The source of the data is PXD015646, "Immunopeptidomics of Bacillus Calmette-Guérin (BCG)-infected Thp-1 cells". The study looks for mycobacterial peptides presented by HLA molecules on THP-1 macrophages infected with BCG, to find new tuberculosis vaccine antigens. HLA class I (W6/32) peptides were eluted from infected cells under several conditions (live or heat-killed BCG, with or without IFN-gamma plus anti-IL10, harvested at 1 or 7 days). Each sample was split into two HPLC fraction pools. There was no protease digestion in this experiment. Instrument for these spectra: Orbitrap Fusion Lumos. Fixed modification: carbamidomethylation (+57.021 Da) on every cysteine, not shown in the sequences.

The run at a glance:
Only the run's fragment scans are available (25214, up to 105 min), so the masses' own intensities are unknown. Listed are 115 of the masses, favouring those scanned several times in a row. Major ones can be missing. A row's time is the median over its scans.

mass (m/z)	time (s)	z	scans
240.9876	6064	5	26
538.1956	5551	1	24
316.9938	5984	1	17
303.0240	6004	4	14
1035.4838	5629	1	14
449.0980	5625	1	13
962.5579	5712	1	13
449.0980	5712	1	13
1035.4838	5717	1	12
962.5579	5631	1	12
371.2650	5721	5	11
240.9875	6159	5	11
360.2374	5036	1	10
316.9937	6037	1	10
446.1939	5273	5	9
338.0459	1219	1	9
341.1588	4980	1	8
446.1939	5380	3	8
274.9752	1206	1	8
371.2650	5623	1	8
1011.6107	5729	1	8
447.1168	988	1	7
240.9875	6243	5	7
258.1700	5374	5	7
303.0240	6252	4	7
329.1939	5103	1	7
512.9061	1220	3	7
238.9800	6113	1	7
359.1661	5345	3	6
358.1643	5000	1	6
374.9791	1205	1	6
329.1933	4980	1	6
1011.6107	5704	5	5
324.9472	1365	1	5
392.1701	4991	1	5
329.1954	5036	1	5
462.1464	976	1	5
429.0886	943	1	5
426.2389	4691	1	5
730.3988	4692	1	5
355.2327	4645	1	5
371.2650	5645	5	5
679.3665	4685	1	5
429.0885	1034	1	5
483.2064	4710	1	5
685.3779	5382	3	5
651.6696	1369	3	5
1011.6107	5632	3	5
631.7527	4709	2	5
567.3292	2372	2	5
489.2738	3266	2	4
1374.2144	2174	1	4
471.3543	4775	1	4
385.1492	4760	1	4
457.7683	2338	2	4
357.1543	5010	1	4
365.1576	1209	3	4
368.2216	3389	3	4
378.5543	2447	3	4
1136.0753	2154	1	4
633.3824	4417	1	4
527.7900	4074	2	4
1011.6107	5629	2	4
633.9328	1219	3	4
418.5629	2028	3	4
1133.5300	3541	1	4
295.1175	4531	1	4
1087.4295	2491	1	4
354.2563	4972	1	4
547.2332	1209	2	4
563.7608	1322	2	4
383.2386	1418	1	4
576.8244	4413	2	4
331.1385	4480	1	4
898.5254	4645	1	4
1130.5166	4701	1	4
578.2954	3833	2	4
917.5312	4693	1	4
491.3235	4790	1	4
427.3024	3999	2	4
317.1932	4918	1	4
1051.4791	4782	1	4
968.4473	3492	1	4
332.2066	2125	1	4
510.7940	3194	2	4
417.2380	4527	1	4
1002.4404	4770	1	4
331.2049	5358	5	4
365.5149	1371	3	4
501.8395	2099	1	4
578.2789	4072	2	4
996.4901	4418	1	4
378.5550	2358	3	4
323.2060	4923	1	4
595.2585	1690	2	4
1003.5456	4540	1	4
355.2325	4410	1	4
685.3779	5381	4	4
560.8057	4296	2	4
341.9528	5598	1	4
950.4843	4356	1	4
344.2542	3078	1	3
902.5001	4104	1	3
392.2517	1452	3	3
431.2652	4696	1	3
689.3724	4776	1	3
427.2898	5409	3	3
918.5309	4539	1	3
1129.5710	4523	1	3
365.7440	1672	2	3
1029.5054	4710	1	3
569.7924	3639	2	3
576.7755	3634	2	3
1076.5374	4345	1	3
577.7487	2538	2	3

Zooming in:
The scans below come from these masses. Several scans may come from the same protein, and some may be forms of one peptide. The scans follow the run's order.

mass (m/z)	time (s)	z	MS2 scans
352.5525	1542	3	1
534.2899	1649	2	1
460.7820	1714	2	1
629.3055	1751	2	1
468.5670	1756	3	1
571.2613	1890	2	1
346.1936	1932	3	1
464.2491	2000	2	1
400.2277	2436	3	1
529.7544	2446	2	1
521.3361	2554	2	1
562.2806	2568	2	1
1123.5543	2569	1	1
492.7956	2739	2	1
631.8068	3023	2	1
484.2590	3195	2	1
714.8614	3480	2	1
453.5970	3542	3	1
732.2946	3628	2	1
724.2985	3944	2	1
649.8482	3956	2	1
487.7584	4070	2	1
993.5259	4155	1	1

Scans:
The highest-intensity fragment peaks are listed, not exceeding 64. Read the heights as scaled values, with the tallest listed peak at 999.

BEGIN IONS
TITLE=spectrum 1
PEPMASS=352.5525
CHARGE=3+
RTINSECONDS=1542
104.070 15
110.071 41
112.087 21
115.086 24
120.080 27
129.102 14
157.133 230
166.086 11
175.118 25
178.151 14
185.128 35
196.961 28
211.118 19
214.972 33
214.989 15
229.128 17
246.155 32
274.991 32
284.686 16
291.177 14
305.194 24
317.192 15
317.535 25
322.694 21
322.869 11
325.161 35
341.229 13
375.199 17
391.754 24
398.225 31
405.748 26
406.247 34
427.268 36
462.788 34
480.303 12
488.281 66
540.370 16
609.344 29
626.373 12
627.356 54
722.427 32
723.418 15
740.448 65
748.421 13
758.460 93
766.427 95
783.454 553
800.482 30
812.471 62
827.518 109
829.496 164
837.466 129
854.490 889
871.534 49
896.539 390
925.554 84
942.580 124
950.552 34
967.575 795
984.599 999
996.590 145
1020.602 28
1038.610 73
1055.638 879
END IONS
Identified fragments: [(246.155, "y2 +RA"), (375.199, "y3 +E"), (488.281, "y4 +L"), (322.694, "y5^2+ +R"), (800.482, "y6 +R"), (291.177, "y7^3+ +A"), (984.599, "y8 +L"), (185.128, "b2 +AL"), (284.686, "b5^2+ +ARR"), (341.229, "b6^2+ +L"), (405.748, "b7^2+ +E"), (229.128, "y2-17"), (626.373, "y5-18"), (627.356, "y5-17"), (783.454, "y6-17"), (854.490, "y7-17"), (967.575, "y8-17"), (157.133, "a2"), (1055.638, "parent"), (112.087, "R-17 immonium")]
Best match: ALARRLERA
Estimated confidence: 98%
Not ruled out: none found
Protein: Arginine/serine-rich coiled-coil protein 2 (RSRC2, Q7L4I2, Homo sapiens)

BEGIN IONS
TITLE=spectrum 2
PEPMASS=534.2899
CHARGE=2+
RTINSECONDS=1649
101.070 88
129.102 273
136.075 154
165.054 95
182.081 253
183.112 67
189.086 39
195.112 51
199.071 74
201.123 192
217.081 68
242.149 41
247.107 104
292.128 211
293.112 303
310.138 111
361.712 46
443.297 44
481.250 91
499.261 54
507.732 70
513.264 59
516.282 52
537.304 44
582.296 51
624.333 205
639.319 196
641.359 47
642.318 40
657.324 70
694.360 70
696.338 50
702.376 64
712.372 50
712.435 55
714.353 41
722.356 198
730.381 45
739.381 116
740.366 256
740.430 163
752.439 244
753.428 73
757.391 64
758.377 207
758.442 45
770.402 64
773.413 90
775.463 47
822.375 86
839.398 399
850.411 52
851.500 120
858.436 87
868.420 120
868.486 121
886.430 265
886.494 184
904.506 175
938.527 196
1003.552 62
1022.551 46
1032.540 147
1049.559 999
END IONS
Identified fragments: [(182.081, "y1 +Y"), (310.138, "y2 +Q"), (537.304, "y4 +KV"), (624.333, "y5 +S"), (752.439, "y6 +K"), (851.500, "y7 +V"), (938.527, "y8 +S"), (217.081, "b2 +ES"), (758.442, "b7"), (886.494, "b8 +Q"), (292.128, "y2-18"), (293.112, "y2-17"), (199.071, "b2-18"), (513.264, "b5-18"), (641.359, "b6-18"), (740.430, "b7-18"), (868.486, "b8-18"), (189.086, "a2"), (443.297, "internal VKSK"), (101.070, "Q immonium"), (136.075, "Y immonium")]
Best match: ESVKSKVQY
Estimated confidence: 99%
Not ruled out: none found
Protein: Chitinase-3-like protein 1 (CHI3L1, P36222, Homo sapiens)

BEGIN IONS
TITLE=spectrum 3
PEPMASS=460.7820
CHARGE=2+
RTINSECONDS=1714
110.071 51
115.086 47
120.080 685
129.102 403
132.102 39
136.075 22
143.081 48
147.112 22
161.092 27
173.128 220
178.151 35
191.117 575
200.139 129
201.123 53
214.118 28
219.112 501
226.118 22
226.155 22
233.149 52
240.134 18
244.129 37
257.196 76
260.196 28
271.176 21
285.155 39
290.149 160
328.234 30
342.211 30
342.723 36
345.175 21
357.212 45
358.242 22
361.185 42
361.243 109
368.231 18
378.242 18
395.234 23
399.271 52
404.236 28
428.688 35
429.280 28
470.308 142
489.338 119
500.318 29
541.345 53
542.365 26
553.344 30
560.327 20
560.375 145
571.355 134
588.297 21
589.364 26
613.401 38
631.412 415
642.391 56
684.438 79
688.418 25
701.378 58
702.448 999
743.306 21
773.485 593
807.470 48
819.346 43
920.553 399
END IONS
Identified fragments: [(132.102, "y1 +L"), (233.149, "y2 +T"), (361.243, "y3 +K"), (489.338, "y4 +K"), (560.375, "y5 +A"), (631.412, "y6 +A"), (702.448, "y7 +A"), (773.485, "y8 +A"), (219.112, "b2 +FA"), (290.149, "b3 +A"), (361.185, "b4 +A"), (688.418, "b7 +AKK"), (395.234, "b8^2+ +T"), (542.365, "y5-18"), (613.401, "y6-18"), (684.438, "y7-18"), (342.723, "y7-18^2+"), (378.242, "y8-18^2+"), (191.117, "a2"), (920.553, "parent"), (115.086, "internal AA-28"), (143.081, "internal AA"), (200.139, "internal AK"), (214.118, "internal AAA"), (257.196, "internal KK"), (271.176, "internal AAK"), (285.155, "internal AAAA"), (328.234, "internal AKK"), (342.211, "internal AAAK"), (358.242, "internal KKT"), (399.271, "internal AAKK"), (429.280, "internal AKKT"), (120.080, "F immonium")]
Best match: FAAAAKKTL
Estimated confidence: 99%
Not ruled out: none found
Protein: NADH dehydrogenase [ubiquinone] 1 alpha subcomplex assembly factor 8 (NDUFAF8, A1L188, Homo sapiens)

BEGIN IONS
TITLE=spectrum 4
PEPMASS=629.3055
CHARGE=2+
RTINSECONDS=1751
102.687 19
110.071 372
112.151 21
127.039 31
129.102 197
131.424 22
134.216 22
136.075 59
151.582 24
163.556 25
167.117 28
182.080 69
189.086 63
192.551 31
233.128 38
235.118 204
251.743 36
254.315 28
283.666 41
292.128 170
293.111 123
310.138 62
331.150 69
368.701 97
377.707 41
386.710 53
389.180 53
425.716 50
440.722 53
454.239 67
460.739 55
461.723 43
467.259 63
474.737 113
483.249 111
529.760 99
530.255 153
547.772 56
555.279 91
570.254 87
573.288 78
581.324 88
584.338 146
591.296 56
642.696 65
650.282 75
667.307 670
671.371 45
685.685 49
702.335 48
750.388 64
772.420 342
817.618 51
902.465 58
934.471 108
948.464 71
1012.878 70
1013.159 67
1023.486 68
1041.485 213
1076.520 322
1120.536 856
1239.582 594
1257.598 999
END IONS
Identified fragments: [(182.080, "y1 +Y"), (310.138, "y2 +Q"), (570.254, "y4 +PY"), (667.307, "y5 +P"), (1023.486, "y8 +NKN"), (1120.536, "y9 +P"), (235.118, "b2 +HP"), (591.296, "b5 +NKN"), (948.464, "b8 +PPY"), (474.737, "b8^2+"), (1076.520, "b9 +Q"), (292.128, "y2-18"), (293.111, "y2-17"), (650.282, "y5-17"), (331.150, "b3-18"), (573.288, "b5-18"), (529.760, "b9-18^2+"), (530.255, "b9-17^2+"), (1257.598, "parent"), (389.180, "internal PYQ"), (454.239, "internal PNKN"), (110.071, "H immonium"), (136.075, "Y immonium")]
Best match: HPNKNPPYQY
Estimated confidence: 99%
Not ruled out: none found
Protein: Chondroitin sulfate synthase 1 (CHSY1, Q86X52, Homo sapiens)

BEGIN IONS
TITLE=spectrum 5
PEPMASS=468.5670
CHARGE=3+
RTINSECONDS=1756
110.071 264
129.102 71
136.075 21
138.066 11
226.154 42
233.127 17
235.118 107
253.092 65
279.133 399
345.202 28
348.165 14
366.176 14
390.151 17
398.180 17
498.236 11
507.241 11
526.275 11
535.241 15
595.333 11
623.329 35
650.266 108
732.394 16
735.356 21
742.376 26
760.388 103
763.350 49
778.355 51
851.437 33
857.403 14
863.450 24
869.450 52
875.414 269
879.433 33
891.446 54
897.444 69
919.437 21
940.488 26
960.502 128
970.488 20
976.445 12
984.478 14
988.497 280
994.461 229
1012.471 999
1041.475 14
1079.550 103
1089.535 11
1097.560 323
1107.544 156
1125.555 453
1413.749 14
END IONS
Identified fragments: [(279.133, "y2 +PY"), (507.241, "y4 +DL"), (1041.475, "y8"), (235.118, "b2 +HP"), (623.329, "b5 +KPY"), (760.388, "b6 +H"), (897.444, "b7 +H"), (1012.471, "b8 +D"), (1125.555, "b9 +L"), (763.350, "y6-18"), (345.202, "b3-18"), (742.376, "b6-18"), (879.433, "b7-18"), (994.461, "b8-18"), (1107.544, "b9-18"), (595.333, "a5"), (732.394, "a6"), (869.450, "a7"), (984.478, "a8"), (1097.560, "a9"), (226.154, "internal PK"), (253.092, "internal HD"), (366.176, "internal HDL"), (390.151, "internal HHD"), (398.180, "internal PYH"), (526.275, "internal KPYH"), (535.241, "internal PYHH"), (650.266, "internal PYHHD"), (110.071, "H immonium"), (136.075, "Y immonium")]
Best match: HPKPYHHDLPY
Estimated confidence: 99%
Not ruled out: none found
Protein: F-box only protein 46 (FBXO46, Q6PJ61, Homo sapiens)

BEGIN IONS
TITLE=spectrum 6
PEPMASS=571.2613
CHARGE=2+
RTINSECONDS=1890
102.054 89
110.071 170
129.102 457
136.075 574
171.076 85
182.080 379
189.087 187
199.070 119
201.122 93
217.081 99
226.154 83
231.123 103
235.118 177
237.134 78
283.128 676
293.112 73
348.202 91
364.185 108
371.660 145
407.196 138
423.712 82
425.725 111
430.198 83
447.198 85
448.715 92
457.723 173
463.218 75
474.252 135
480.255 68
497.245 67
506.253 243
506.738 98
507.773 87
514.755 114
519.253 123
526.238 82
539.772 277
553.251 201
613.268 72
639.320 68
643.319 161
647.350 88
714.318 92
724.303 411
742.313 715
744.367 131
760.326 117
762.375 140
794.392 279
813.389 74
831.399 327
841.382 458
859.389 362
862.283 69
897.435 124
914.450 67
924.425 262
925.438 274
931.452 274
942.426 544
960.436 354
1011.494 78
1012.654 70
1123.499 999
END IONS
Identified fragments: [(182.080, "y1 +Y"), (283.128, "y2 +T"), (519.253, "y4 +HV"), (647.350, "y5 +K"), (762.375, "y6 +D"), (925.438, "y7 +Y"), (463.218, "y7^2+"), (506.738, "y8^2+ +S"), (217.081, "b2 +ES"), (760.326, "b6"), (859.389, "b7 +V"), (430.198, "b7^2+"), (960.436, "b8 +T"), (364.185, "y3-18"), (744.367, "y6-18"), (199.070, "b2-18"), (742.313, "b6-18"), (371.660, "b6-18^2+"), (841.382, "b7-18"), (942.426, "b8-18"), (102.054, "a1"), (189.087, "a2"), (831.399, "a7"), (201.122, "internal VT"), (237.134, "internal HV"), (480.255, "internal DKHV"), (110.071, "H immonium"), (136.075, "Y immonium")]
Best match: ESYDKHVTY
Estimated confidence: 99%
Not ruled out: none found
Protein: Small conductance calcium-activated potassium channel protein 2 (KCNN2, Q9H2S1, Homo sapiens)

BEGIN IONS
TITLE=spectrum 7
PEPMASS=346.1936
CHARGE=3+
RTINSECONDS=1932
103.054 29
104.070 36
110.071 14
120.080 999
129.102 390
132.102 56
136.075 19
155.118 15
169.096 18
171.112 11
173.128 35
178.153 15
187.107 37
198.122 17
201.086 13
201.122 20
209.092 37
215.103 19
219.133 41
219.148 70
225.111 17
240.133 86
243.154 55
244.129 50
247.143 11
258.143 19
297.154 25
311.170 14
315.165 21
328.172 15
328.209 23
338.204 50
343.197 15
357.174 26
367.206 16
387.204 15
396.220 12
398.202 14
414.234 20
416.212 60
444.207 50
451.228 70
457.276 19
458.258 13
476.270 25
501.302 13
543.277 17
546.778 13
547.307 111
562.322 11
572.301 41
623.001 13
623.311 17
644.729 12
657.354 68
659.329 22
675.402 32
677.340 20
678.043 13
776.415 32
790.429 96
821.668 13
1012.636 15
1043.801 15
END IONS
Identified fragments: [(132.102, "y1 +L"), (219.133, "y2 +S"), (476.270, "y4 +EK"), (547.307, "y5 +A"), (675.402, "y6 +K"), (338.204, "y6^2+"), (790.429, "y7 +D"), (247.143, "b2 +FV"), (201.122, "y2-18"), (458.258, "y4-18"), (387.204, "y7-17^2+"), (219.148, "a2"), (187.107, "internal VD-28"), (201.086, "internal AE"), (215.103, "internal VD"), (240.133, "internal EK-18"), (244.129, "internal DK"), (258.143, "internal EK"), (315.165, "internal DKA"), (343.197, "internal VDK"), (414.234, "internal VDKA"), (416.212, "internal AEKS"), (444.207, "internal DKAE"), (457.276, "internal KAEK"), (120.080, "F immonium")]
Best match: FVDKAEKSL
Estimated confidence: 99%
Not ruled out: none found
Protein: Set1/Ash2 histone methyltransferase complex subunit ASH2 (ASH2L, Q9UBL3, Homo sapiens)

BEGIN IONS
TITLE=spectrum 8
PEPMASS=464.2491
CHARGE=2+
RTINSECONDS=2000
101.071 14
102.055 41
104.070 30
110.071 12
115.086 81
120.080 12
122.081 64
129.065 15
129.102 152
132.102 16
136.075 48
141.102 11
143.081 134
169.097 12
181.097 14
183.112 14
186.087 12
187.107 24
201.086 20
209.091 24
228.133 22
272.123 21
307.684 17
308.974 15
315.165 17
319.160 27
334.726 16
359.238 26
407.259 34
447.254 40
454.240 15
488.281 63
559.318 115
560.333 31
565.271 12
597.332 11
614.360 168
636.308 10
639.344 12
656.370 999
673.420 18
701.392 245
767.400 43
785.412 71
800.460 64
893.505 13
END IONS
Identified fragments: [(132.102, "y1 +L"), (359.238, "y3 +RA"), (488.281, "y4 +E"), (559.318, "y5 +A"), (656.370, "y6 +P"), (785.412, "y7 +E"), (143.081, "b2 +AA"), (272.123, "b3 +E"), (639.344, "y6-17"), (767.400, "y7-18"), (115.086, "a2"), (141.102, "internal PA-28"), (169.097, "internal PA"), (201.086, "internal AE"), (454.240, "internal PAER"), (102.055, "E immonium")]
Best match: AAEPAERAL
Estimated confidence: 99%
Not ruled out: none found
Protein: Extracellular serine/threonine protein kinase FAM20C (FAM20C, Q8IXL6, Homo sapiens)
Apparently also in the isolation window: GAVSPRQTL (2+), giving b2 129.065, b3 228.133, b4 315.165, y5 614.360, y6 701.392, y7 800.460

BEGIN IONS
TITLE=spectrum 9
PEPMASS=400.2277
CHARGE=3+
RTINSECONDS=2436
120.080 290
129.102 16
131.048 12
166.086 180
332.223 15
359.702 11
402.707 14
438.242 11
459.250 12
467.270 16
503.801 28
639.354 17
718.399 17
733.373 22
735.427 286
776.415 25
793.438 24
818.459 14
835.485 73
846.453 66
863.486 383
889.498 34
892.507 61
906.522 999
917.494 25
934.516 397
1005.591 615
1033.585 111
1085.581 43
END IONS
Identified fragments: [(166.086, "y1 +F"), (1085.581, "y9"), (735.427, "b6"), (863.486, "b7 +Q"), (934.516, "b8 +A"), (1033.585, "b9 +V"), (718.399, "b6-17"), (359.702, "b6-17^2+"), (846.453, "b7-17"), (917.494, "b8-17"), (459.250, "b8-17^2+"), (835.485, "a7"), (906.522, "a8"), (1005.591, "a9"), (120.080, "F immonium")]
Best match: LPRPRDQAVF
Estimated confidence: 99%
Not ruled out: none found
Protein: Major vault protein (MVP, Q14764, Homo sapiens)

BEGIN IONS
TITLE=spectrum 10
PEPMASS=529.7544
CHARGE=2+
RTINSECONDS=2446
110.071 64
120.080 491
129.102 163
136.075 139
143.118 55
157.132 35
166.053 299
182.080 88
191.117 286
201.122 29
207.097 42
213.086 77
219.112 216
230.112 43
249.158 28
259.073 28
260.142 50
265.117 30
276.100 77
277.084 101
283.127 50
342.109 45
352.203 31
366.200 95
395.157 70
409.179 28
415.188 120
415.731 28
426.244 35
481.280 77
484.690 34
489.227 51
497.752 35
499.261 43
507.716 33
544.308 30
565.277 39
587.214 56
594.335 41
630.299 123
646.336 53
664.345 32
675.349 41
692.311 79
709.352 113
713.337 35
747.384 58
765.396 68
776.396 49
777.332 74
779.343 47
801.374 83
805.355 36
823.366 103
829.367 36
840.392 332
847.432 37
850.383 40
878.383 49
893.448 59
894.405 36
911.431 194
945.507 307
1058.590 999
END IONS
Identified fragments: [(166.053, "y1 +M(+15.99)"), (395.157, "y3 +TQ"), (709.352, "y6 +KSV"), (840.392, "y7 +M"), (911.431, "y8 +A"), (219.112, "b2 +FA"), (565.277, "b5 +MKS"), (664.345, "b6 +V"), (765.396, "b7 +T"), (893.448, "b8 +Q"), (230.112, "y2-64"), (276.100, "y2-18"), (277.084, "y2-17"), (776.396, "y7-64"), (823.366, "y7-17"), (847.432, "y8-64"), (894.405, "y8-17"), (646.336, "b6-18"), (747.384, "b7-18"), (191.117, "a2"), (497.752, "parent-64^2+"), (201.122, "internal VT"), (260.142, "internal MK"), (120.080, "F immonium")]
Best match: FAMKSVTQM(+15.99)
Estimated confidence: 99%
Not ruled out: none found
Protein: Cytochrome P450 20A1 (CYP20A1, Q6UW02, Homo sapiens)

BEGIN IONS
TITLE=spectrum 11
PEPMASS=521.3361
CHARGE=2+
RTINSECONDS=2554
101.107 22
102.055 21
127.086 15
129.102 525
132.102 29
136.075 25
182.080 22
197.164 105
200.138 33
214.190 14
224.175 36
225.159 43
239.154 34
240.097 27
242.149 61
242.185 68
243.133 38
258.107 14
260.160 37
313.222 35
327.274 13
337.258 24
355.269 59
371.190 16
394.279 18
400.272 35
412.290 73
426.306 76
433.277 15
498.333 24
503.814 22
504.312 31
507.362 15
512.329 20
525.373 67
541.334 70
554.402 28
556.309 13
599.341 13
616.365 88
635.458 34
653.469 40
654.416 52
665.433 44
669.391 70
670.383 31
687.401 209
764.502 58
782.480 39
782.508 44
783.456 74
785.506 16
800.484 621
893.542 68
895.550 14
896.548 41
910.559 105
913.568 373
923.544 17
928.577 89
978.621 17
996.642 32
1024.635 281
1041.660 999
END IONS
Identified fragments: [(132.102, "y1 +L"), (260.160, "y2 +Q"), (616.365, "y5 +KVE"), (687.401, "y6 +A"), (800.484, "y7 +L"), (913.568, "y8 +L"), (242.185, "b2 +KL"), (355.269, "b3 +L"), (426.306, "b4 +A"), (554.402, "b5 +K"), (653.469, "b6 +V"), (782.508, "b7 +E"), (242.149, "y2-18"), (243.133, "y2-17"), (371.190, "y3-18"), (599.341, "y5-17"), (669.391, "y6-18"), (782.480, "y7-18"), (783.456, "y7-17"), (895.550, "y8-18"), (896.548, "y8-17"), (224.175, "b2-18"), (225.159, "b2-17"), (337.258, "b3-18"), (635.458, "b6-18"), (764.502, "b7-18"), (893.542, "b8-17"), (101.107, "a1"), (214.190, "a2"), (327.274, "a3"), (512.329, "parent-18^2+"), (1041.660, "parent"), (200.138, "internal AK"), (240.097, "internal EQ-18"), (258.107, "internal EQ"), (313.222, "internal LAK"), (412.290, "internal LAKV"), (102.055, "E immonium")]
Best match: KLLAKVEQL
Estimated confidence: 99%
Not ruled out: none found
Protein: Putative RNA-binding protein Luc7-like 2 (LUC7L2, Q9Y383, Homo sapiens)

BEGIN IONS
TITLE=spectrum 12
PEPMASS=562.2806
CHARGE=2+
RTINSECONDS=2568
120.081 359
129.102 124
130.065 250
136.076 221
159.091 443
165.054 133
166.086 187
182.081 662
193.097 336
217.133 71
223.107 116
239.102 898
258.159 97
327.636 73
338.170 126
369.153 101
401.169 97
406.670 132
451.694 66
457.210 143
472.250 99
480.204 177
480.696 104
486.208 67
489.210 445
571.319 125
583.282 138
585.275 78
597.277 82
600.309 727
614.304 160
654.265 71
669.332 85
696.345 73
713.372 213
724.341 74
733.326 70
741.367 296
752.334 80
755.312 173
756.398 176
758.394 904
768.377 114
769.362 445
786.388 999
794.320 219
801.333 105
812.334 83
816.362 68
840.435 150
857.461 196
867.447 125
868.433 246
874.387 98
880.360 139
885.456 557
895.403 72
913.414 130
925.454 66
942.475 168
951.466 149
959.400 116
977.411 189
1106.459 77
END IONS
Identified fragments: [(182.081, "y1 +Y"), (239.102, "y2 +G"), (338.170, "y3 +V"), (951.466, "y8"), (472.250, "b5"), (600.309, "b6 +Q"), (786.388, "b7 +W"), (885.456, "b8 +V"), (942.475, "b9 +G"), (583.282, "b6-17"), (768.377, "b7-18"), (769.362, "b7-17"), (867.447, "b8-18"), (868.433, "b8-17"), (925.454, "b9-17"), (758.394, "a7"), (857.461, "a8"), (486.208, "internal GNQW"), (136.076, "Y immonium"), (159.091, "W immonium")]
Best match: ATKGNQWVGY
Estimated confidence: 99%
Not ruled out: none found
Protein: Chitinase-3-like protein 1 (CHI3L1, P36222, Homo sapiens)

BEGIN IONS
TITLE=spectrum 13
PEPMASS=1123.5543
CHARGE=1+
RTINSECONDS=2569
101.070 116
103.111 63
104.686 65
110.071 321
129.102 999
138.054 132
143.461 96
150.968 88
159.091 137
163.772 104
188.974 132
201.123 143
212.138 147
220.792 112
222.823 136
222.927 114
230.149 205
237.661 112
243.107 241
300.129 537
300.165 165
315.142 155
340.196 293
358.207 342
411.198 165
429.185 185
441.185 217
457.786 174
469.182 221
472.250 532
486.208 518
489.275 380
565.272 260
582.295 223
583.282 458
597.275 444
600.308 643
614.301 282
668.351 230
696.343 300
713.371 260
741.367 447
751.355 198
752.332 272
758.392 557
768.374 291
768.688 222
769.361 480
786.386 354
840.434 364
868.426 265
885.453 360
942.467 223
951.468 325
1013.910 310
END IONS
The same neutral mass as scan 12, at another charge and at about the same time. Recurring here: that scan's b5, b6, b7, b8, b9 and y8.
Identified fragments: [(951.468, "y8"), (358.207, "b4"), (472.250, "b5 +N"), (600.308, "b6 +Q"), (786.386, "b7 +W"), (885.453, "b8 +V"), (942.467, "b9 +G"), (582.295, "b6-18"), (583.282, "b6-17"), (768.374, "b7-18"), (769.361, "b7-17"), (868.426, "b8-17"), (758.392, "a7"), (300.129, "internal GNQ"), (300.165, "internal KGN"), (429.185, "internal NQW"), (486.208, "internal GNQW"), (101.070, "Q immonium"), (159.091, "W immonium")]
Best match: ATKGNQWVGY
Estimated confidence: 99%
Not ruled out: none found
Protein: Chitinase-3-like protein 1 (CHI3L1, P36222, Homo sapiens)

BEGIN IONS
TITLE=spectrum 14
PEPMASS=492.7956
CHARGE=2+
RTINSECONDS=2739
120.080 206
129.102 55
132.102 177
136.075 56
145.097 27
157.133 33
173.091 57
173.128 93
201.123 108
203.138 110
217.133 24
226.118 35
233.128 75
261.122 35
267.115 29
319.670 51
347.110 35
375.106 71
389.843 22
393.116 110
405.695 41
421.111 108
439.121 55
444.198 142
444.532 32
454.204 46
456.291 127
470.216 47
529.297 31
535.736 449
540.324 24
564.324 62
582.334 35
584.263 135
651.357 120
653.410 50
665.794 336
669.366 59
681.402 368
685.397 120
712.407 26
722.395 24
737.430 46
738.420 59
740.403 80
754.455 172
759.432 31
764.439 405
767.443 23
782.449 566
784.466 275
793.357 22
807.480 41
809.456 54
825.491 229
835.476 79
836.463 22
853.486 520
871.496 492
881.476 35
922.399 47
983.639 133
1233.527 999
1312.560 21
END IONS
Identified fragments: [(132.102, "y1 +L"), (203.138, "y2 +A"), (529.297, "y5 +PQT"), (685.397, "y6 +R"), (784.466, "y7 +V"), (871.496, "y8 +S"), (201.123, "b2 +LS"), (456.291, "b4 +VR"), (681.402, "b6 +PQ"), (782.449, "b7 +T"), (853.486, "b8 +A"), (767.443, "y7-17"), (764.439, "b7-18"), (835.476, "b8-18"), (836.463, "b8-17"), (173.128, "a2"), (653.410, "a6"), (754.455, "a7"), (825.491, "a8"), (145.097, "internal TA-28"), (173.091, "internal TA"), (226.118, "internal PQ")]
Best match: LSVRPQTAL
Estimated confidence: 99%
Not ruled out: none found
Protein: Small ribosomal subunit protein mS23 (MRPS23, Q9Y3D9, Homo sapiens)

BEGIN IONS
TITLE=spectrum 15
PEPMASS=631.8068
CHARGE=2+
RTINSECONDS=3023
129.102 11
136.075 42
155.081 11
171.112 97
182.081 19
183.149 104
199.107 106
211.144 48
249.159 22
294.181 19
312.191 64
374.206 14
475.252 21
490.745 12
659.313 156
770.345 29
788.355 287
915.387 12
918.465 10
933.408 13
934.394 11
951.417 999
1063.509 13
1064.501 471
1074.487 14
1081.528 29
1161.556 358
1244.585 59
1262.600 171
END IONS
Identified fragments: [(182.081, "y1 +Y"), (659.313, "y5"), (788.355, "y6 +E"), (951.417, "y7 +Y"), (1064.501, "y8 +I"), (1161.556, "y9 +P"), (199.107, "b2 +TP"), (312.191, "b3 +I"), (475.252, "b4 +Y"), (918.465, "b8"), (1081.528, "b9 +Y"), (770.345, "y6-18"), (933.408, "y7-18"), (934.394, "y7-17"), (294.181, "b3-18"), (1063.509, "b9-18"), (171.112, "a2"), (1262.600, "parent"), (183.149, "internal PI-28"), (211.144, "internal PI"), (374.206, "internal PIY"), (136.075, "Y immonium")]
Best match: TPIYEGRTYY
Estimated confidence: 99%
Not ruled out: none found
Protein: Plakophilin-4 (PKP4, Q99569, Homo sapiens)

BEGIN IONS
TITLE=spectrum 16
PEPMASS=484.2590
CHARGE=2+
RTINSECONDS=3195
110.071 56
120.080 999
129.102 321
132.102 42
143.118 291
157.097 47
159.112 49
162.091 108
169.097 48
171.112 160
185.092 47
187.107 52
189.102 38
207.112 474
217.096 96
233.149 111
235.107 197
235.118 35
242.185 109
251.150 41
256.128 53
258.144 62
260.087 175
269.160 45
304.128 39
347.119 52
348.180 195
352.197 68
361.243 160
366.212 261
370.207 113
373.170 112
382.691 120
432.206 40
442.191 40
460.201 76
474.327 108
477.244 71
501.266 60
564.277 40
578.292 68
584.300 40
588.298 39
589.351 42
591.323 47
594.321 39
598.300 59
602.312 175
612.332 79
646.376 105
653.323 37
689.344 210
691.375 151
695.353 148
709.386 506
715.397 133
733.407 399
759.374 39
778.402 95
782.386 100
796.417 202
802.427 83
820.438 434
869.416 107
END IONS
Identified fragments: [(132.102, "y1 +L"), (233.149, "y2 +T"), (361.243, "y3 +K"), (474.327, "y4 +L"), (589.351, "y5 +D"), (646.376, "y6 +G"), (733.407, "y7 +S"), (820.438, "y8 +S"), (235.107, "b2 +FS"), (715.397, "y7-18"), (802.427, "y8-18"), (217.096, "b2-18"), (304.128, "b3-18"), (207.112, "a2"), (242.185, "internal LK"), (260.087, "internal SGD"), (347.119, "internal SSGD"), (373.170, "internal SGDL"), (120.080, "F immonium")]
Best match: FSSGDLKTL
Estimated confidence: 99%
Not ruled out: none found
Protein: Dedicator of cytokinesis protein 10 (DOCK10, Q96BY6, Homo sapiens)

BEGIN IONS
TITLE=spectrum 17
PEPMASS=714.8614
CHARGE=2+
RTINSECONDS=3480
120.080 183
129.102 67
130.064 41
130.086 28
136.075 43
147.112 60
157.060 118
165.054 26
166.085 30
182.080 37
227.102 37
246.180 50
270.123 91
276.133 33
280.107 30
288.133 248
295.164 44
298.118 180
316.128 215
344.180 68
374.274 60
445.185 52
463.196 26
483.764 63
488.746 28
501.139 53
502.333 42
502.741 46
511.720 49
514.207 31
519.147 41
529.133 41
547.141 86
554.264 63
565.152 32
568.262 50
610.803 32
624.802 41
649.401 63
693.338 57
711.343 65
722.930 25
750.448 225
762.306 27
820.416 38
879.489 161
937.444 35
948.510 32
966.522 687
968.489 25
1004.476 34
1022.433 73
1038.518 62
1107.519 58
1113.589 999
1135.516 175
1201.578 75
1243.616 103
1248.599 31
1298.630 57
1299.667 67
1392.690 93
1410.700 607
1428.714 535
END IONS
Identified fragments: [(147.112, "y1 +K"), (246.180, "y2 +V"), (374.274, "y3 +K"), (502.333, "y4 +Q"), (649.401, "y5 +F"), (750.448, "y6 +T"), (879.489, "y7 +E"), (966.522, "y8 +S"), (483.764, "y8^2+"), (1113.589, "y9 +F"), (1299.667, "y10 +W"), (316.128, "b2 +EW"), (463.196, "b3 +F"), (129.102, "y1-18"), (130.086, "y1-17"), (948.510, "y8-18"), (298.118, "b2-18"), (445.185, "b3-18"), (762.306, "b6-18"), (288.133, "a2"), (1428.714, "parent"), (276.133, "internal FQ"), (120.080, "F immonium")]
Best match: EWFSETFQKVK
Estimated confidence: 99%
Not ruled out: none found
Protein: Apolipoprotein C-I (APOC1, P02654, Homo sapiens)
Apparently also in the isolation window: MPYGSRENSLLY (2+), giving y1 182.080, y2 295.164, b9 1022.433, y9 1038.518, b10 1135.516, y10 1201.578, b11 1248.599, y11 1298.630

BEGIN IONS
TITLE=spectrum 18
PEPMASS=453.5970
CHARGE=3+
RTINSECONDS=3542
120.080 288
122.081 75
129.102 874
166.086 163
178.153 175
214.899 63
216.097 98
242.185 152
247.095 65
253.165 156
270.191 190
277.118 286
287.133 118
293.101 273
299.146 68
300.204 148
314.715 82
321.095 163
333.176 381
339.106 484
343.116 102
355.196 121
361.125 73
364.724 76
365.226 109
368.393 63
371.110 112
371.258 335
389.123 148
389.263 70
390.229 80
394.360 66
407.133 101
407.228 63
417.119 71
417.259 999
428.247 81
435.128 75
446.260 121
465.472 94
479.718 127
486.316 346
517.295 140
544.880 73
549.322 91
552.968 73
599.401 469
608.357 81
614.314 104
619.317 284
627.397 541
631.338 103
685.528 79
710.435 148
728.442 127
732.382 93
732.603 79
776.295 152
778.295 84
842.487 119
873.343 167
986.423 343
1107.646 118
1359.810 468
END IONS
Identified fragments: [(333.176, "y3 +KDA"), (446.260, "y4 +I"), (517.295, "y5 +A"), (631.338, "y6 +N"), (732.382, "y7 +T"), (270.191, "b2 +LR"), (417.259, "b3 +F"), (627.397, "b5 +PL"), (728.442, "b6 +T"), (364.724, "b6^2+"), (842.487, "b7 +N"), (428.247, "y4-18"), (614.314, "y6-17"), (253.165, "b2-17"), (710.435, "b6-18"), (389.263, "a3"), (599.401, "a5"), (287.133, "internal TNA"), (120.080, "F immonium")]
Best match: LRFPLTNAIKDA
Estimated confidence: 99%
Not ruled out: none found
Protein: Chitinase-3-like protein 1 (CHI3L1, P36222, Homo sapiens)

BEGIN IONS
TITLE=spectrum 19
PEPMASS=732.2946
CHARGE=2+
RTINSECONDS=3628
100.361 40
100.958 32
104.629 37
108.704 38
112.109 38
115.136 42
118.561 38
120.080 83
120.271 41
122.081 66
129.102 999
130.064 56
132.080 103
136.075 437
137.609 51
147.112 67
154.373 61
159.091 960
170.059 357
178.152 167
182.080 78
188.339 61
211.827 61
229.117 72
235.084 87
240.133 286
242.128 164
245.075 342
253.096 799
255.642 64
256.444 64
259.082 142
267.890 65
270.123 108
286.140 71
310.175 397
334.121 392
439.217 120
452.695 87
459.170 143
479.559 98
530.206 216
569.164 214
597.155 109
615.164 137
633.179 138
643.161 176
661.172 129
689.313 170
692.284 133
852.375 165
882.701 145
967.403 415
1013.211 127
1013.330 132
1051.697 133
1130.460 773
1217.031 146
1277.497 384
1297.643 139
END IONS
Identified fragments: [(182.080, "y1 +Y"), (310.175, "y2 +K"), (439.217, "y3 +E"), (689.313, "y5 +SY"), (852.375, "y6 +Y"), (967.403, "y7 +D"), (1130.460, "y8 +Y"), (1277.497, "y9 +M(+15.99)"), (334.121, "b2 +WM(+15.99)"), (270.123, "b2-64"), (136.075, "Y immonium"), (159.091, "W immonium")]
Best match: WM(+15.99)YDYSYEKY
Estimated confidence: 99%
Not ruled out: none found
Protein: Choline kinase alpha (CHKA, P35790, Homo sapiens)

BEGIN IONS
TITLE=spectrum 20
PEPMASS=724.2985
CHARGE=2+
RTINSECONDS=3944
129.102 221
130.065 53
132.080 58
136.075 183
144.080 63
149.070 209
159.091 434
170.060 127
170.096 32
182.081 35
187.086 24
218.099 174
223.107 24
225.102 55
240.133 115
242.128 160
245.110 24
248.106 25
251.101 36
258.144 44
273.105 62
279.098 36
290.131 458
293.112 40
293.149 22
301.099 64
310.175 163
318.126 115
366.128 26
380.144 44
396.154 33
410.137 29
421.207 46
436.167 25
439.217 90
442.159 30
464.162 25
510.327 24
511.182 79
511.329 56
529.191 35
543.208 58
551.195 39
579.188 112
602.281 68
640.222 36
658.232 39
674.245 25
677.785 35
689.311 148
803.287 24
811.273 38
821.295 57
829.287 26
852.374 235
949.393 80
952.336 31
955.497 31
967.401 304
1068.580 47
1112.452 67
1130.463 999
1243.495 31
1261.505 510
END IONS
Against scan 19, the neutral mass is about 15.99 Da lighter. The peaks in common include that scan's y1, y2, y3, y5, y6, y7 and y8. Shifted by that mass: scan 19's b2 to 318.126, y9 to 1261.505.
Identified fragments: [(182.081, "y1 +Y"), (310.175, "y2 +K"), (439.217, "y3 +E"), (602.281, "y4 +Y"), (689.311, "y5 +S"), (852.374, "y6 +Y"), (967.401, "y7 +D"), (1130.463, "y8 +Y"), (1261.505, "y9 +M"), (318.126, "b2 +WM"), (293.149, "y2-17"), (421.207, "y3-18"), (949.393, "y7-18"), (1112.452, "y8-18"), (1243.495, "y9-18"), (290.131, "a2"), (223.107, "internal YS-28"), (240.133, "internal EK-18"), (251.101, "internal YS"), (258.144, "internal EK"), (279.098, "internal YD"), (293.112, "internal YE"), (366.128, "internal DYS"), (380.144, "internal SYE"), (410.137, "internal MYD"), (442.159, "internal YDY"), (529.191, "internal YDYS"), (543.208, "internal YSYE"), (136.075, "Y immonium"), (159.091, "W immonium")]
Best match: WMYDYSYEKY
Estimated confidence: 99%
Not ruled out: none found
Protein: Choline kinase alpha (CHKA, P35790, Homo sapiens)

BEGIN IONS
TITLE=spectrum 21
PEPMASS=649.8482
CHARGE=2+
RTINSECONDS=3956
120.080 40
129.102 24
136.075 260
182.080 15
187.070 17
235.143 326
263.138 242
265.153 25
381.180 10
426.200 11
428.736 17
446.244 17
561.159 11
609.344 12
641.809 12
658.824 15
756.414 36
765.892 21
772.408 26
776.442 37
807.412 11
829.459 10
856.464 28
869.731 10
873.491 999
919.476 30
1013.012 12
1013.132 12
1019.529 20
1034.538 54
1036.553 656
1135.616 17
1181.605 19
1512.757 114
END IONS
Identified fragments: [(265.153, "y2 +FV"), (776.442, "y6"), (873.491, "y7 +P"), (1036.553, "y8 +Y"), (1135.616, "y9 +V"), (263.138, "b2 +YV"), (426.200, "b3 +Y"), (807.412, "b6 +PQR"), (1034.538, "b8 +LN"), (1181.605, "b9 +F"), (856.464, "y7-17"), (428.736, "y7-17^2+"), (1019.529, "y8-17"), (235.143, "a2"), (609.344, "internal PQRLN"), (756.414, "internal PQRLNF"), (120.080, "F immonium"), (136.075, "Y immonium")]
Best match: YVYPQRLNFV
Estimated confidence: 99%
Not ruled out: none found
Protein: Dedicator of cytokinesis protein 8 (DOCK8, Q8NF50, Homo sapiens)

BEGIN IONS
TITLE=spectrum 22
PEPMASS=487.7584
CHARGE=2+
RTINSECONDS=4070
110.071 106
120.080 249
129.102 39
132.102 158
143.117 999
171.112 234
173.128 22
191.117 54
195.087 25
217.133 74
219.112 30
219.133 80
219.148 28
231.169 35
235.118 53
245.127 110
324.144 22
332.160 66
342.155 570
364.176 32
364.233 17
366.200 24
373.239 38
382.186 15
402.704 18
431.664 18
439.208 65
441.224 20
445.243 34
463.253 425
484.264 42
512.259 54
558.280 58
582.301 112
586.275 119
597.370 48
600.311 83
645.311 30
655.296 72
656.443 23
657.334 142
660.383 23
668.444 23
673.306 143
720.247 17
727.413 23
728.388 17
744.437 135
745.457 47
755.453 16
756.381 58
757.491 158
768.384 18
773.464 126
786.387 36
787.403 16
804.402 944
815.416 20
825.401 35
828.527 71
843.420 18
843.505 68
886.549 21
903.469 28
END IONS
Identified fragments: [(132.102, "y1 +L"), (219.133, "y2 +S"), (366.200, "y3 +F"), (463.253, "y4 +P"), (600.311, "y5 +H"), (657.334, "y6 +G"), (804.402, "y7 +F"), (402.704, "y7^2+"), (903.469, "y8 +V"), (171.112, "b2 +AV"), (512.259, "b5 +FGH"), (756.381, "b7 +PF"), (843.420, "b8 +S"), (445.243, "y4-18"), (582.301, "y5-18"), (786.387, "y7-18"), (825.401, "b8-18"), (143.117, "a2"), (484.264, "a5"), (728.388, "a7"), (815.416, "a8"), (195.087, "internal GH"), (217.133, "internal PF-28"), (235.118, "internal HP"), (245.127, "internal PF"), (332.160, "internal PFS"), (342.155, "internal FGH"), (382.186, "internal HPF"), (439.208, "internal FGHP"), (441.224, "internal VFGH"), (110.071, "H immonium"), (120.080, "F immonium")]
Best match: AVFGHPFSL
Estimated confidence: 99%
Not ruled out: none found
Protein: Palmitoyltransferase ZDHHC3 (ZDHHC3, Q9NYG2, Homo sapiens)

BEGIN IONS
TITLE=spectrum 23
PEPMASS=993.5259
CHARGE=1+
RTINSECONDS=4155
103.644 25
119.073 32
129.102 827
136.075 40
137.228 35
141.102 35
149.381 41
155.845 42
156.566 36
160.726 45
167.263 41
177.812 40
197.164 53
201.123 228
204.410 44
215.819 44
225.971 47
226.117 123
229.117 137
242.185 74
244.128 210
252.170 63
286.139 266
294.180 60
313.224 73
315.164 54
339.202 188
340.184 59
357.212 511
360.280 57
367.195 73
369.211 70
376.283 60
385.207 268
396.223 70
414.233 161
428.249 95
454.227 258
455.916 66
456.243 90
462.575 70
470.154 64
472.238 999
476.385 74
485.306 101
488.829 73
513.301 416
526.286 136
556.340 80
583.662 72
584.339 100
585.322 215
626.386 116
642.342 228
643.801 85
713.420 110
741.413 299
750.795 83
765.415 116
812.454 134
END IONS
Identified fragments: [(765.415, "y7"), (229.117, "b2 +DL"), (357.212, "b3 +K"), (472.238, "b4 +D"), (585.322, "b5 +L"), (642.342, "b6 +G"), (741.413, "b7 +V"), (812.454, "b8 +A"), (454.227, "b4-18"), (201.123, "a2"), (713.420, "a7"), (286.139, "internal DLG"), (385.207, "internal DLGV"), (414.233, "internal KDLG"), (136.075, "Y immonium")]
Best match: DLKDLGVAY
Estimated confidence: 99%
Not ruled out: none found
Protein: Probable helicase senataxin (SETX, Q7Z333, Homo sapiens)

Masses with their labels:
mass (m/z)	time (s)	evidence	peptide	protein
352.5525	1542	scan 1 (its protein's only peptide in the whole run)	ALARRLERA	RSRC2 (rests on one peptide)
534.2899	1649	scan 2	ESVKSKVQY	CHI3L1
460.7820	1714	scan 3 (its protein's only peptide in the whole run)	FAAAAKKTL	NDUFAF8 (rests on one peptide)
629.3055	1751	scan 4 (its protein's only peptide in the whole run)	HPNKNPPYQY	CHSY1 (rests on one peptide)
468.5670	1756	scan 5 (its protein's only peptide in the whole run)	HPKPYHHDLPY	FBXO46 (rests on one peptide)
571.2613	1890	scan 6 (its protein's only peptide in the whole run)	ESYDKHVTY	KCNN2 (rests on one peptide)
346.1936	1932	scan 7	FVDKAEKSL	ASH2L
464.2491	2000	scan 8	AAEPAERAL	FAM20C
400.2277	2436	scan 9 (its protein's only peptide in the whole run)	LPRPRDQAVF	MVP (rests on one peptide)
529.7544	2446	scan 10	FAMKSVTQM(+15.99)	CYP20A1
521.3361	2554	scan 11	KLLAKVEQL	LUC7L2
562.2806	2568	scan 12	ATKGNQWVGY	CHI3L1
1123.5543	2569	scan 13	ATKGNQWVGY	CHI3L1
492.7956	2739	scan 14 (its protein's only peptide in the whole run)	LSVRPQTAL	MRPS23 (rests on one peptide)
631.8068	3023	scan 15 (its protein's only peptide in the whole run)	TPIYEGRTYY	PKP4 (rests on one peptide)
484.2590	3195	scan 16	FSSGDLKTL	DOCK10
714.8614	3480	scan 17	EWFSETFQKVK	APOC1
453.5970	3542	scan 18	LRFPLTNAIKDA	CHI3L1
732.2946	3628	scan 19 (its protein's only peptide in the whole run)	WM(+15.99)YDYSYEKY	CHKA (rests on one peptide)
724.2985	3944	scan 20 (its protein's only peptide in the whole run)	WMYDYSYEKY	CHKA (rests on one peptide)
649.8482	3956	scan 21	YVYPQRLNFV	DOCK8
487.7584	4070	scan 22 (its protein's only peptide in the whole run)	AVFGHPFSL	ZDHHC3 (rests on one peptide)
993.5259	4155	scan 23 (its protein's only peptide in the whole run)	DLKDLGVAY	SETX (rests on one peptide)

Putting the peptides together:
- Scans 2, 12, 13 and 18: 3 peptides of Chitinase-3-like protein 1 (CHI3L1, P36222, Homo sapiens). These scans cover residues 319-328, 332-340 and 368-379 of its 383 residues.